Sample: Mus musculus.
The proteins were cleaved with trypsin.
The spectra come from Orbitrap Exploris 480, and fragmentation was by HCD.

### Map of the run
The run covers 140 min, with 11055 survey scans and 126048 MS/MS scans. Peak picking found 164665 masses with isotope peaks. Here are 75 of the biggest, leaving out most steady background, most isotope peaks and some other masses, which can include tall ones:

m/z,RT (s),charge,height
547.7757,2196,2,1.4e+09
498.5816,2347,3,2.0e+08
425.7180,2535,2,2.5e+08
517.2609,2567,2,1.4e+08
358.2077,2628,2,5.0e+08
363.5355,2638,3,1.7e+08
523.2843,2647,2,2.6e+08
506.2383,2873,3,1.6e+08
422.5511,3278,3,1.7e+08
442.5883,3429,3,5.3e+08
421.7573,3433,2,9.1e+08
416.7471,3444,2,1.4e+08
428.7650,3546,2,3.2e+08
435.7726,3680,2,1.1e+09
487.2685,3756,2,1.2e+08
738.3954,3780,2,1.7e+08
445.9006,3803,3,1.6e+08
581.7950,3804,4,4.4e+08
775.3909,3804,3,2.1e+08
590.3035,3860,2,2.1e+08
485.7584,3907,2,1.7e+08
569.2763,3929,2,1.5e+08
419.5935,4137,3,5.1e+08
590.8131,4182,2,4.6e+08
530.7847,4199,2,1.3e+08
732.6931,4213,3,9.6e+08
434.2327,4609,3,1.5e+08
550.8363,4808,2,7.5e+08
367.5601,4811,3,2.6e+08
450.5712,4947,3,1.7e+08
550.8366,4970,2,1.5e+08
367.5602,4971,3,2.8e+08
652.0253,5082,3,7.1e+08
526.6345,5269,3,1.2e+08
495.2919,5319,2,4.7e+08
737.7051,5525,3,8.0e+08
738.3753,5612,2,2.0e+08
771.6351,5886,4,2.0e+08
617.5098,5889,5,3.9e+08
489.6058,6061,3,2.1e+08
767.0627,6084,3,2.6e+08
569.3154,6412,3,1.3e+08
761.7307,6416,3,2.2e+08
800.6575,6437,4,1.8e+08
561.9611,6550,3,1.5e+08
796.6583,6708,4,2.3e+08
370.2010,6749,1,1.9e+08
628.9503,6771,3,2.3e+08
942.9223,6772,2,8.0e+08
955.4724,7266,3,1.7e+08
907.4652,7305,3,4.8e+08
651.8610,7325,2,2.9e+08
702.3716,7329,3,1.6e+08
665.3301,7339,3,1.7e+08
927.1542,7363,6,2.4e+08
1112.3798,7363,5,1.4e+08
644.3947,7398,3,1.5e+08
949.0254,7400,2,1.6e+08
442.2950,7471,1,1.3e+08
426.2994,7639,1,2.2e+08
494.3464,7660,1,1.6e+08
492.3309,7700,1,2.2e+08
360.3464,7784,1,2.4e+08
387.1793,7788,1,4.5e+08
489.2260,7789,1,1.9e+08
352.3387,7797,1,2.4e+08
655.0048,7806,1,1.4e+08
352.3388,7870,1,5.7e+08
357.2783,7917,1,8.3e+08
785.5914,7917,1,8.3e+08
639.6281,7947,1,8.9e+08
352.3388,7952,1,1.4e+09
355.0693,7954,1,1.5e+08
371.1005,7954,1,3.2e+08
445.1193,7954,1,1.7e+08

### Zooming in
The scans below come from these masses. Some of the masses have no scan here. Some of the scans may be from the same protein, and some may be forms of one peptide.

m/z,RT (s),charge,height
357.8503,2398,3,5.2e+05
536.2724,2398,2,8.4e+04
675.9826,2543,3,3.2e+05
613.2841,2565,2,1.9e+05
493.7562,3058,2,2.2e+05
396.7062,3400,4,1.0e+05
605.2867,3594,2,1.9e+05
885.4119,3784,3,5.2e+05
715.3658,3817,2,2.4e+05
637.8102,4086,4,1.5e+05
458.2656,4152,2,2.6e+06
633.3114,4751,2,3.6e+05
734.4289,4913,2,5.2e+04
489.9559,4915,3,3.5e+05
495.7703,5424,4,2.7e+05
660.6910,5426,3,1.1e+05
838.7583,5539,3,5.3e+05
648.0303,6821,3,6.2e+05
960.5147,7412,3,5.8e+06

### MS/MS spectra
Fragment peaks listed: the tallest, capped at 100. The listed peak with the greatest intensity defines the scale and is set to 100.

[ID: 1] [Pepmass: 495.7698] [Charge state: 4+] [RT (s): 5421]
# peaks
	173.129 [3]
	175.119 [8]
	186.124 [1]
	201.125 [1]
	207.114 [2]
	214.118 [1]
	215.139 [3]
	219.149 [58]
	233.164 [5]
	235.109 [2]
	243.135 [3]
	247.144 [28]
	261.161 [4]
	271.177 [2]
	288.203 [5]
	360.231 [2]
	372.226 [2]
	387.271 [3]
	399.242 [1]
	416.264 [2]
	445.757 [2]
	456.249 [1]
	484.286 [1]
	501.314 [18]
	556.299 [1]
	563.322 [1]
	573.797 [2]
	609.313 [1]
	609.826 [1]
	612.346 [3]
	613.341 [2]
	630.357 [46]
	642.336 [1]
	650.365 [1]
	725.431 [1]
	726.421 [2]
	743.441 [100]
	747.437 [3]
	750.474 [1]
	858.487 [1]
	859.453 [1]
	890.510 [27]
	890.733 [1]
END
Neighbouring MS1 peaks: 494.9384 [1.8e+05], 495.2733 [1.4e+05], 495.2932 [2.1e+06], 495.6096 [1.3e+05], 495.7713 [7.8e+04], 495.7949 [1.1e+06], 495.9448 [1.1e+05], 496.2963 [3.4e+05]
Shortlist: {"ETIKVPDHPEALSFQIR": 0.90}
Protein: Phosphatidylinositol 3,4,5-trisphosphate-dependent Rac exchanger 1 protein (Prex1, Q69ZK0)
Annotation: 175.12 is y1; 271.18 is y2-NH3; 288.20 is y2; 399.24 is y3-NH3; 416.26 is y3; 563.32 is y4; 573.80 is b10²⁺; 609.31 is b11²⁺; 650.37 is y5
Apparently also in the isolation window: VFLENVIR, charge 2, m/z 495.29; its peaks: 247.14 is b2; 360.23 is b3; 387.27 is y3; 501.31 is y4; 630.36 is y5; 743.44 is y6; 890.51 is y7

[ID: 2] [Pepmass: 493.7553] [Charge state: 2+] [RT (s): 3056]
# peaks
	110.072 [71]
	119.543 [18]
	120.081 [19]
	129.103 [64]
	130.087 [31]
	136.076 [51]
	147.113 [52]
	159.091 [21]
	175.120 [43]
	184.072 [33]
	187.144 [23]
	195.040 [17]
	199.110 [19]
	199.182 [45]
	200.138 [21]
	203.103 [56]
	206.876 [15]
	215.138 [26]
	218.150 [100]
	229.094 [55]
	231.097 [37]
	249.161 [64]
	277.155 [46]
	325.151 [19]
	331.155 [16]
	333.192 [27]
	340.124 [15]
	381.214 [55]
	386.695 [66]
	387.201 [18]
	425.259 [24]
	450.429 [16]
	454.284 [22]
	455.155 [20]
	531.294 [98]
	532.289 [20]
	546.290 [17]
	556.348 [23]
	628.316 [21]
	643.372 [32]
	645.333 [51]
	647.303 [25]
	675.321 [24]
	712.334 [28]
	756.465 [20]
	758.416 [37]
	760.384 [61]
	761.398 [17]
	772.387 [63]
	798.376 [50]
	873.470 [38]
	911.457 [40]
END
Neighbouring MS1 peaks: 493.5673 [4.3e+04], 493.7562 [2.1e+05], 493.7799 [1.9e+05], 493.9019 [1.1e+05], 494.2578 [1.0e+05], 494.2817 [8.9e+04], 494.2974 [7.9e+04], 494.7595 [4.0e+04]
Shortlist: {"NNLNPTWK": 0.90}
Protein: Copine-1 (Cpne1, Q8C166)
Annotation: 129.10 is y1-H2O; 130.09 is y1-NH3; 147.11 is y1; 159.09 is immonium W; 229.09 is b2; 325.15 is b3-NH3; 333.19 is y2; 531.29 is y4; 628.32 is y5-NH3; 645.33 is y5; 758.42 is y6

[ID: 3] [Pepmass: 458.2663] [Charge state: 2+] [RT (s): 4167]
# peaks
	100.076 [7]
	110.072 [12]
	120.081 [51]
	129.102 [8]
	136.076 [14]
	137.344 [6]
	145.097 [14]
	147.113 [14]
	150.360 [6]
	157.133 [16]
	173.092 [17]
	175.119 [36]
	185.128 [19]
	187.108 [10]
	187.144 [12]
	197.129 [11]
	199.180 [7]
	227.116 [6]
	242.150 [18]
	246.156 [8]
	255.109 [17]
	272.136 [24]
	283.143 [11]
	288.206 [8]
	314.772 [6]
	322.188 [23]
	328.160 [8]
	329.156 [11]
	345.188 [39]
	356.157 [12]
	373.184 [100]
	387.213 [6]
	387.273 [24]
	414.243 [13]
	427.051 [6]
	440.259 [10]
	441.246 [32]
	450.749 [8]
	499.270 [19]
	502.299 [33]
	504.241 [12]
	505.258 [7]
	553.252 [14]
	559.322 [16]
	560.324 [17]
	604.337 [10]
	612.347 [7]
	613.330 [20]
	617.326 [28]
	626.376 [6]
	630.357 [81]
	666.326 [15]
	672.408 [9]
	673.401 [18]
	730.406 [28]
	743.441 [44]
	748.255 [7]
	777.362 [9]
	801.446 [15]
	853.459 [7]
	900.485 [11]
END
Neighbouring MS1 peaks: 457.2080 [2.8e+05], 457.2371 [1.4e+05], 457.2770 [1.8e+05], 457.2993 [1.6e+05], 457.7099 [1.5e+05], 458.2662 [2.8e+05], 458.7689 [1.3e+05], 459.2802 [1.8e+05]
Shortlist: {"ATIQDVLR": 0.50, "ATLQDVIR": 0.50}
The sequence fits with Ile and with Leu.
Protein: AP-2 complex subunit alpha-2 (Ap2a2, P17427) (or a close relative)
Annotation (first sequence): 145.10 is a2; 173.09 is b2; 175.12 is y1; 288.21 is y2; 387.27 is y3; 502.30 is y4; 612.35 is y5-H2O; 613.33 is y5-NH3; 630.36 is y5; 743.44 is y6

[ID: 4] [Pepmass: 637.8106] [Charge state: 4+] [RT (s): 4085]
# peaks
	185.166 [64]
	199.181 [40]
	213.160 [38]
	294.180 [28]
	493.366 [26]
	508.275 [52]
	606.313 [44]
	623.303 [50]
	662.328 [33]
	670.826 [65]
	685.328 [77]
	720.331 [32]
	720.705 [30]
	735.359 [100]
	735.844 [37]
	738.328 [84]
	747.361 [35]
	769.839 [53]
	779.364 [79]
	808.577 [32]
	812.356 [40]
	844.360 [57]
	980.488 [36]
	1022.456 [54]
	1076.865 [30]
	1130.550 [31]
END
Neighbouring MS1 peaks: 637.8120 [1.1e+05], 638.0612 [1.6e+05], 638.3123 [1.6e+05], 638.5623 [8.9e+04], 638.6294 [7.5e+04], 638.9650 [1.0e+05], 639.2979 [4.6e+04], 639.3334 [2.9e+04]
Shortlist: {"LVPPVVDDDEEEERQIGNTEHK": 0.60}
Protein: Sister chromatid cohesion protein PDS5 homolog B (Pds5b, Q4VA53), if the peptide is right
Annotation: 185.17 is a2; 213.16 is b2; 294.18 is internal VPP; 508.28 is internal PPVVD; 606.31 is y10²⁺; 623.30 is internal PPVVDD; 662.33 is y11-NH3²⁺; 670.83 is y11²⁺; 685.33 is y6; 735.36 is y12²⁺; 779.36 is y20³⁺

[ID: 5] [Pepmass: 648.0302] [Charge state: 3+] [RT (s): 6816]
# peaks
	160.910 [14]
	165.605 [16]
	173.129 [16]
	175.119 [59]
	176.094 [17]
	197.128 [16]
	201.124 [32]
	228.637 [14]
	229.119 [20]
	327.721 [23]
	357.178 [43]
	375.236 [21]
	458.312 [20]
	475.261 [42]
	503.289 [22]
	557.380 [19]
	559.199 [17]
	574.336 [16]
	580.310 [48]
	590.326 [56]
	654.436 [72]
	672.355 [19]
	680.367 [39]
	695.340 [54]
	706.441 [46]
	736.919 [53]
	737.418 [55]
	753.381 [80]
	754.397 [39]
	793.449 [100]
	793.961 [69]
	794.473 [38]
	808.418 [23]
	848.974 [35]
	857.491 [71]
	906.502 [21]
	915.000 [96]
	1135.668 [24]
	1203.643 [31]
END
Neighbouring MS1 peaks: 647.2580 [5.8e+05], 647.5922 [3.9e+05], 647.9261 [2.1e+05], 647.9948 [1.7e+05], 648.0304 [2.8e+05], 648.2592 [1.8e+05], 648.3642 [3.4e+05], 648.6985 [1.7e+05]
Shortlist: {"IDQLIRPINALDELYR": 0.99}
Protein: Phosphatidylinositol 3,4,5-trisphosphate-dependent Rac exchanger 1 protein (Prex1, Q69ZK0)
Annotation: 175.12 is y1; 201.12 is a2; 229.12 is b2; 357.18 is b3; 580.31 is y4; 680.37 is y11²⁺; 695.34 is y5; 736.92 is y12²⁺; 737.42 is b13-H2O²⁺; 793.45 is y13²⁺; 793.96 is b14-H2O²⁺; 808.42 is y6; 848.97 is y14-NH3²⁺; 857.49 is y14²⁺; 906.50 is y15-NH3²⁺; 915.00 is y15²⁺; 1203.64 is y10

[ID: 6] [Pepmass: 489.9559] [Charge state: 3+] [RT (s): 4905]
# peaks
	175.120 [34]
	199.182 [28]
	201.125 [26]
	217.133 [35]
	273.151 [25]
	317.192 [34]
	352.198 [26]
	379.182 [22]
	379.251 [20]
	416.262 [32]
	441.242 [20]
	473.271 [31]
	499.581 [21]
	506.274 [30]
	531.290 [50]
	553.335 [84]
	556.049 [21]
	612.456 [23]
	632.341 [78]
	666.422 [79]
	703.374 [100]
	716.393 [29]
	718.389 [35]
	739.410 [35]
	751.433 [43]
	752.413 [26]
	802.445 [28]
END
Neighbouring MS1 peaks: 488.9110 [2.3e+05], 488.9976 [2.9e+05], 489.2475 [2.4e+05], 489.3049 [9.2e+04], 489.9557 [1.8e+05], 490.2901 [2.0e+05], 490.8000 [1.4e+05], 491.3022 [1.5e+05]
Shortlist: {"KDIPVLVATDVAAR": 0.99}
Protein: ATP-dependent RNA helicase DDX42 (Ddx42, Q810A7)
Annotation: 175.12 is y1; 317.19 is y3; 416.26 is y4; 531.29 is y5; 553.34 is b5; 632.34 is y6; 666.42 is b6; 703.37 is y7; 802.45 is y8

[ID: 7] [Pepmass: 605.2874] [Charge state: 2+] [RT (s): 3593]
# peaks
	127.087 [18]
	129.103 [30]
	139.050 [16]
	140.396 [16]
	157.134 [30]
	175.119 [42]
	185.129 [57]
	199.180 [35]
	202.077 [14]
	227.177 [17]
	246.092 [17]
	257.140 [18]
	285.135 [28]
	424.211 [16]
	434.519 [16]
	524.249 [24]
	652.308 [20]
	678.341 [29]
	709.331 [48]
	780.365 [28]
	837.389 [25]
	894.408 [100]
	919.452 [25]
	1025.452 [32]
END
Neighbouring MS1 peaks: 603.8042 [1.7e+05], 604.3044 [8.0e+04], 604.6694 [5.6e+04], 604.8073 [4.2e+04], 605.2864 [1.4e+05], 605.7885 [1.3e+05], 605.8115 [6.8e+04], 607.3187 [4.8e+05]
Shortlist: {"LAMGGAGGASFDR": 0.99}
Protein: Heterogeneous nuclear ribonucleoprotein M (Hnrnpm, Q9D0E1)
Annotation: 157.13 is a2; 175.12 is y1; 185.13 is b2; 246.09 is internal MGG; 524.25 is y4; 652.31 is y6; 709.33 is y7; 780.37 is y8; 837.39 is y9; 894.41 is y10; 1025.45 is y11

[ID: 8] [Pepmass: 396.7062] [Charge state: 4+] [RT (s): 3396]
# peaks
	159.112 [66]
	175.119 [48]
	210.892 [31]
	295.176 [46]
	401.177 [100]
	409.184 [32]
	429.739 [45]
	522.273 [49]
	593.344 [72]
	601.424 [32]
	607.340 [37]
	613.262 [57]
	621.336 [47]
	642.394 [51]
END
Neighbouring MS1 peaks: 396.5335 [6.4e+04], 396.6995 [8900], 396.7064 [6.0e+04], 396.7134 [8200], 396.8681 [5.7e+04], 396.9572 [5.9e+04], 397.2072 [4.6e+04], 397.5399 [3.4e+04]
Shortlist: {"REDPDLSELEKPR": 0.90}
Protein: Sister chromatid cohesion protein PDS5 homolog B (Pds5b, Q4VA53)
Annotation: 175.12 is y1; 401.18 is b3; 429.74 is y7²⁺; 613.26 is b5; 642.39 is y5

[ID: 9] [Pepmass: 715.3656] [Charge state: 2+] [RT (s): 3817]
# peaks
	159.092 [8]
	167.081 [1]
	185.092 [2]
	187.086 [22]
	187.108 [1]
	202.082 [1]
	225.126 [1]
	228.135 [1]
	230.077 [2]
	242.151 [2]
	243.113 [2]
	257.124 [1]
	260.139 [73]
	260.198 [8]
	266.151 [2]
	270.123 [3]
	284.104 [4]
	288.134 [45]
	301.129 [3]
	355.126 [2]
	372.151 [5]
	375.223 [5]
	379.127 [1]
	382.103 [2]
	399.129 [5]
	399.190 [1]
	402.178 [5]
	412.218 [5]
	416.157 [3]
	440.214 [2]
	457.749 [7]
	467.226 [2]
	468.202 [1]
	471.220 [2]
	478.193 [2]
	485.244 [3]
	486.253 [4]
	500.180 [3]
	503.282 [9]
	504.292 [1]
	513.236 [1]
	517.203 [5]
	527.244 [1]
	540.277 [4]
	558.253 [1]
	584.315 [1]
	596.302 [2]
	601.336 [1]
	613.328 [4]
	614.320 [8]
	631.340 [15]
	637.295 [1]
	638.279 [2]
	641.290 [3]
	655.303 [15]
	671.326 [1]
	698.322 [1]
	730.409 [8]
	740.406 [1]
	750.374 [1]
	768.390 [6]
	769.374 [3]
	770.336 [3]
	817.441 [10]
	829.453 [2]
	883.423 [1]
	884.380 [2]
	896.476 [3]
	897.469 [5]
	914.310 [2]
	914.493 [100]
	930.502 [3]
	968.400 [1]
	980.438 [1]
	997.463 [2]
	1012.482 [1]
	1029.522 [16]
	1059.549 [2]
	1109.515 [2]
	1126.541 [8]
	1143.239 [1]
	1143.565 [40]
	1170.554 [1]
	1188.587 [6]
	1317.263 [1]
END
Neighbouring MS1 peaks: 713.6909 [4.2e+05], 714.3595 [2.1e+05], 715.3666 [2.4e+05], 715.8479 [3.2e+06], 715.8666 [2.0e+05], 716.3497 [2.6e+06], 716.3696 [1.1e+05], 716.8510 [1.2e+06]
Shortlist: {"LQEETLDQQLGR": 0.90}
Protein: NPC intracellular cholesterol transporter 1 (Npc1, O35604)
Annotation: 225.13 is b2-NH3; 242.15 is b2; 584.32 is y5-NH3; 601.34 is y5; 829.45 is y7; 930.50 is y8; 1059.55 is y9; 1188.59 is y10

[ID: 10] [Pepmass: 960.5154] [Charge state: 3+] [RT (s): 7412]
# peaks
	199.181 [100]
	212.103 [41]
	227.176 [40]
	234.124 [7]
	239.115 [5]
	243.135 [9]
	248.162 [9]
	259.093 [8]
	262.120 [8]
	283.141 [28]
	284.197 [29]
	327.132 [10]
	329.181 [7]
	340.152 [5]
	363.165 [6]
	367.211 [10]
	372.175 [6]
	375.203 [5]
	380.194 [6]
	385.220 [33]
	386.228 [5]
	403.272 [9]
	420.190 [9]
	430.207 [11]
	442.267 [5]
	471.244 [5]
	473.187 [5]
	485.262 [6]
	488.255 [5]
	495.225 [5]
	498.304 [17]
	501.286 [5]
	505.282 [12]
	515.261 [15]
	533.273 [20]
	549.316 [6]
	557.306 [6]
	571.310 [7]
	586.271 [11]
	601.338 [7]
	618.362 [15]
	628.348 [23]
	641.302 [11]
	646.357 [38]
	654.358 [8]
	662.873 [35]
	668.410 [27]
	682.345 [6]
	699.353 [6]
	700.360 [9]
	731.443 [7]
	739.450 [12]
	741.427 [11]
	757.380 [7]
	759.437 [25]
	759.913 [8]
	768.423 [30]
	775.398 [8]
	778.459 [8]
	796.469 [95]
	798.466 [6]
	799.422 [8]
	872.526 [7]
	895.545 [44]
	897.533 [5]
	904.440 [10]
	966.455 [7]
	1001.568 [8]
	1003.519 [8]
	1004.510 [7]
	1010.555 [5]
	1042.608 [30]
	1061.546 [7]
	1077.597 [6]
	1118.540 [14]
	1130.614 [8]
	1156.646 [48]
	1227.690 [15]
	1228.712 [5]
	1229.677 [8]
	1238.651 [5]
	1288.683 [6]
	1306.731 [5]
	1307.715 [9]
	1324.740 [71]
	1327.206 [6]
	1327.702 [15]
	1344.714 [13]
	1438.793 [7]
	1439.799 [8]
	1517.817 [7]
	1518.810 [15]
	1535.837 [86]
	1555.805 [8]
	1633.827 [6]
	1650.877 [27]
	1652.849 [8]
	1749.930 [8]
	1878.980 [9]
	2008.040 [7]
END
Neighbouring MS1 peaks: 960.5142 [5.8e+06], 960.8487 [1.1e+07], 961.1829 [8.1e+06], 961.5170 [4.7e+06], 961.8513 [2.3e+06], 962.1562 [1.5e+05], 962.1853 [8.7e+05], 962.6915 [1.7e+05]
Shortlist: {"IIGFGSALLEEVDPNPANFVGAGIIHTK": 0.99}
Protein: AP-2 complex subunit alpha-2 (Ap2a2, P17427)
Annotation: 199.18 is a2; 212.10 is internal PN; 227.18 is b2; 234.12 is internal NF-CO; 239.12 is internal HT; 243.14 is internal LE; 248.16 is y2; 259.09 is internal EE; 262.12 is internal NF; 283.14 is internal NPA; 284.20 is b3; 327.13 is internal DPN; 329.18 is internal GSAL; 363.17 is internal FGSA; 367.21 is y3-H2O; 372.18 is internal LEE; 375.20 is internal IGFG; 380.19 is internal PNPA; 385.22 is y3; 430.21 is internal PANF; 471.24 is internal LEEV; 473.19 is internal EEVD; 485.26 is internal LLEE; 498.30 is y4; 557.31 is b6-H2O; 618.36 is a7; 628.35 is b7-H2O; 641.30 is internal PNPANF; 646.36 is b7; 654.36 is y13-NH3²⁺; 662.87 is y13²⁺; 668.41 is y6; 731.44 is a8; 739.45 is y7; 741.43 is b8-H2O; 759.44 is b8; 759.91 is y15-NH3²⁺; 768.42 is y15²⁺; 778.46 is y8-H2O; 796.47 is y8; 872.53 is b9; 895.55 is y9; 1001.57 is b10; 1004.51 is y19²⁺; 1042.61 is y10; 1130.61 is b11; 1156.65 is y11; 1227.69 is y12; 1229.68 is b12; 1306.73 is y13-H2O; 1307.72 is y13-NH3; 1324.74 is y13; 1344.71 is b13; 1438.79 is y14; 1439.80 is y14 13C; 1517.82 is y15-H2O; 1518.81 is y15-NH3; 1535.84 is y15; 1555.81 is b15; 1633.83 is y16-NH3; 1650.88 is y16; 1652.85 is b16; 1749.93 is y17; 1878.98 is y18; 2008.04 is y19

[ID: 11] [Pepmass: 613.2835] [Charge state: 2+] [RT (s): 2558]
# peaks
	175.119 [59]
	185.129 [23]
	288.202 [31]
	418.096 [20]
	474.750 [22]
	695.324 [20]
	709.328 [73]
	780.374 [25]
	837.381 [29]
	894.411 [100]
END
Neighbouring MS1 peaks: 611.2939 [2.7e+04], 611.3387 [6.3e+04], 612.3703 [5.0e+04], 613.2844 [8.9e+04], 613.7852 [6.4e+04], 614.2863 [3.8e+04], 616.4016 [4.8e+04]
Against scan 7, the neutral mass is about 15.99 Da heavier. Recurring here: that scan's b2, y1, y7, y8, y9 and y10.
Shortlist: {"LAM[Oxidation]GGAGGASFDR": 0.99}
Protein: Heterogeneous nuclear ribonucleoprotein M (Hnrnpm, Q9D0E1)
Annotation: 175.12 is y1; 185.13 is b2; 709.33 is y7; 780.37 is y8; 837.38 is y9; 894.41 is y10

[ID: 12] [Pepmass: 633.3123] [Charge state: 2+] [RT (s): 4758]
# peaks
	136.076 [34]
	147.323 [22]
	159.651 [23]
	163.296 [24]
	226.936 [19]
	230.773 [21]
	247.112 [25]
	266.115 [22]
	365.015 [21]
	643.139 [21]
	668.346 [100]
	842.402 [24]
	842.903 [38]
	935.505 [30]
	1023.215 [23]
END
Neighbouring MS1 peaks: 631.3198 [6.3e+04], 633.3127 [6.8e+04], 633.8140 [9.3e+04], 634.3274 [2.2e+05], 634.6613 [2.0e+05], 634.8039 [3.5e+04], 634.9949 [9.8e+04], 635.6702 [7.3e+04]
Shortlist: {"DSQGPLPFYNK": 0.90}
Protein: Mitochondrial dicarboxylate carrier (Slc25a10, Q9QZD8)
Annotation: 136.08 is immonium Y; 668.35 is y5; 842.40 is b8; 935.51 is y8

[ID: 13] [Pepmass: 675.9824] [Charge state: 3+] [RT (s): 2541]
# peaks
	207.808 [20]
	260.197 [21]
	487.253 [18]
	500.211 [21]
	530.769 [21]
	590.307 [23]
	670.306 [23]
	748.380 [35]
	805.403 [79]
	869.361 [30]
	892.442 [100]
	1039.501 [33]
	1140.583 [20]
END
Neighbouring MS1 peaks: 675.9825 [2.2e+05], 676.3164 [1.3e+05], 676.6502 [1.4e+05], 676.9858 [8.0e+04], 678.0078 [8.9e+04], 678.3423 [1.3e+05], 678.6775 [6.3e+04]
Shortlist: {"QGDEAKEQTFSGGTSQDIK": 0.90}
Protein: Thyroid hormone receptor-associated protein 3 (Thrap3, Q569Z6)
Annotation: 260.20 is y2; 487.25 is internal KEQT; 590.31 is y5; 670.31 is precursor-NH3³⁺; 748.38 is y7; 805.40 is y8; 869.36 is b8-NH3; 892.44 is y9; 1039.50 is y10

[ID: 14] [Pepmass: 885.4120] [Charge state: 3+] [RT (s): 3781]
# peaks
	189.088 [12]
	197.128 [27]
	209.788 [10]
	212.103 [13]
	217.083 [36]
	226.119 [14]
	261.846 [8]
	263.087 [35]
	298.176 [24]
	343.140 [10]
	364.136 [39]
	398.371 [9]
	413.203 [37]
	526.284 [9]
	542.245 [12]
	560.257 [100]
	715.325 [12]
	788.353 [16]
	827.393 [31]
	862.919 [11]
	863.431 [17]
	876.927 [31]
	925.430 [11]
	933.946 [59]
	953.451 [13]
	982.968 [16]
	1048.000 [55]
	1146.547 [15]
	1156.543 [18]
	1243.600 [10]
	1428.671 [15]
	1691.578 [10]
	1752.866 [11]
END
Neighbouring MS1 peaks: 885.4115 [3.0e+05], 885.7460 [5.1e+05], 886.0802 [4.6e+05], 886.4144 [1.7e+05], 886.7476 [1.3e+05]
Shortlist: {"KKPSEGEEEAASAGGPQVNPMPVTDE": 0.90}
Protein: Cytochrome b-245 light chain (Cyba, Q61462)
Annotation: 189.09 is internal SE-CO; 197.13 is internal PV; 212.10 is internal NP; 217.08 is internal SE; 226.12 is internal PQ; 263.09 is y2; 298.18 is internal PVT; 364.14 is y3; 413.20 is internal PVTD; 542.25 is y5-H2O; 560.26 is y5; 788.35 is y7; 827.39 is b17²⁺; 876.93 is b18²⁺; 925.43 is b19-NH3²⁺; 933.95 is b19²⁺; 1048.00 is b21²⁺; 1156.54 is b11; 1243.60 is b12; 1428.67 is b15; 1752.87 is b18

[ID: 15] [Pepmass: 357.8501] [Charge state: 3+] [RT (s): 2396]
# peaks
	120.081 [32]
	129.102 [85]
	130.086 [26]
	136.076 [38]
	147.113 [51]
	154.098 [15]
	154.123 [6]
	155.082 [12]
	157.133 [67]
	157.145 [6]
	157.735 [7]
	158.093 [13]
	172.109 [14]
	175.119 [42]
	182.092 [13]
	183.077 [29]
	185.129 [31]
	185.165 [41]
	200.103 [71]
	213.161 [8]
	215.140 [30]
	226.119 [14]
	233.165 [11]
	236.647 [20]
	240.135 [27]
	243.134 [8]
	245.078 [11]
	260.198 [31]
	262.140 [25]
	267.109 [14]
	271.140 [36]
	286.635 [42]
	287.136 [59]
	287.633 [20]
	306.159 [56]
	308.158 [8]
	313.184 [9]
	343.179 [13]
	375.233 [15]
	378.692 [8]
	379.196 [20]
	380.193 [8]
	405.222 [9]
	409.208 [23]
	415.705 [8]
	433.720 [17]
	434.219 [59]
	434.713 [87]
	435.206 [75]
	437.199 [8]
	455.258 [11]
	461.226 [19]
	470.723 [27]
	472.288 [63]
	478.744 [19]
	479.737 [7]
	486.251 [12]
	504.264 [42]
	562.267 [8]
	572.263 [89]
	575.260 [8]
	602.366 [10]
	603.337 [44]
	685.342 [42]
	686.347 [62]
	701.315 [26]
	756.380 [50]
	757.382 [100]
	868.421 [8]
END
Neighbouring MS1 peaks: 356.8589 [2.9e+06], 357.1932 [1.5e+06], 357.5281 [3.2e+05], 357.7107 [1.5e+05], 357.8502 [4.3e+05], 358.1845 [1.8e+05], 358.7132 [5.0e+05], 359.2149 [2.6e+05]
Shortlist: {"LEKEYFDK": 0.99}
Protein: NPC intracellular cholesterol transporter 1 (Npc1, O35604)
Annotation: 120.08 is immonium F; 129.10 is y1-H2O; 130.09 is y1-NH3; 136.08 is immonium Y; 147.11 is y1; 215.14 is a2; 243.13 is b2; 262.14 is y2; 409.21 is y3; 470.72 is y7-H2O²⁺; 701.32 is y5

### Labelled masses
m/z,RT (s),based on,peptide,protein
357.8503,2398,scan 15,LEKEYFDK,Npc1
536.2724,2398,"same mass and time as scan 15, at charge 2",LEKEYFDK,Npc1
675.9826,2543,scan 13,QGDEAKEQTFSGGTSQDIK,Thrap3
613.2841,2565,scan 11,LAM[Oxidation]GGAGGASFDR,Hnrnpm
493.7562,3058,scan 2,NNLNPTWK,Cpne1
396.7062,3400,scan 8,REDPDLSELEKPR,Pds5b
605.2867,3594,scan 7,LAMGGAGGASFDR,Hnrnpm
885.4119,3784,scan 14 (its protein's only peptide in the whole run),KKPSEGEEEAASAGGPQVNPMPVTDE,Cyba (rests on one peptide)
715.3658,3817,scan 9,LQEETLDQQLGR,Npc1
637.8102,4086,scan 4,LVPPVVDDDEEEERQIGNTEHK (uncertain),"Pds5b, if the peptide is right"
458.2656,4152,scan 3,ATIQDVLR (I or L uncertain),Ap2a2 (or a close relative)
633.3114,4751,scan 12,DSQGPLPFYNK,Slc25a10
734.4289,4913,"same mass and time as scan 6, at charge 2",KDIPVLVATDVAAR,Ddx42
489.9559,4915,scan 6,KDIPVLVATDVAAR,Ddx42
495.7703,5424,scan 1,ETIKVPDHPEALSFQIR,Prex1
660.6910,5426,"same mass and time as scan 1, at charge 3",ETIKVPDHPEALSFQIR,Prex1
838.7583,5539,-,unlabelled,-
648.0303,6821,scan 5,IDQLIRPINALDELYR,Prex1
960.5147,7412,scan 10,IIGFGSALLEEVDPNPANFVGAGIIHTK,Ap2a2

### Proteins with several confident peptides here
- Scans 1 and 5: 2 peptides of Phosphatidylinositol 3,4,5-trisphosphate-dependent Rac exchanger 1 protein (Prex1, Q69ZK0). These scans cover residues 703-719 and 1520-1535 of its 1650 residues.
- Scans 3 and 10: 2 peptides of AP-2 complex subunit alpha-2 (Ap2a2, P17427). These scans cover residues 556-563 and 869-896 of its 938 residues. 1 of the peptides could also come from a close relative.
- Scans 9 and 15: 2 peptides of NPC intracellular cholesterol transporter 1 (Npc1, O35604). These scans cover residues 390-397 and 715-726 of its 1277 residues.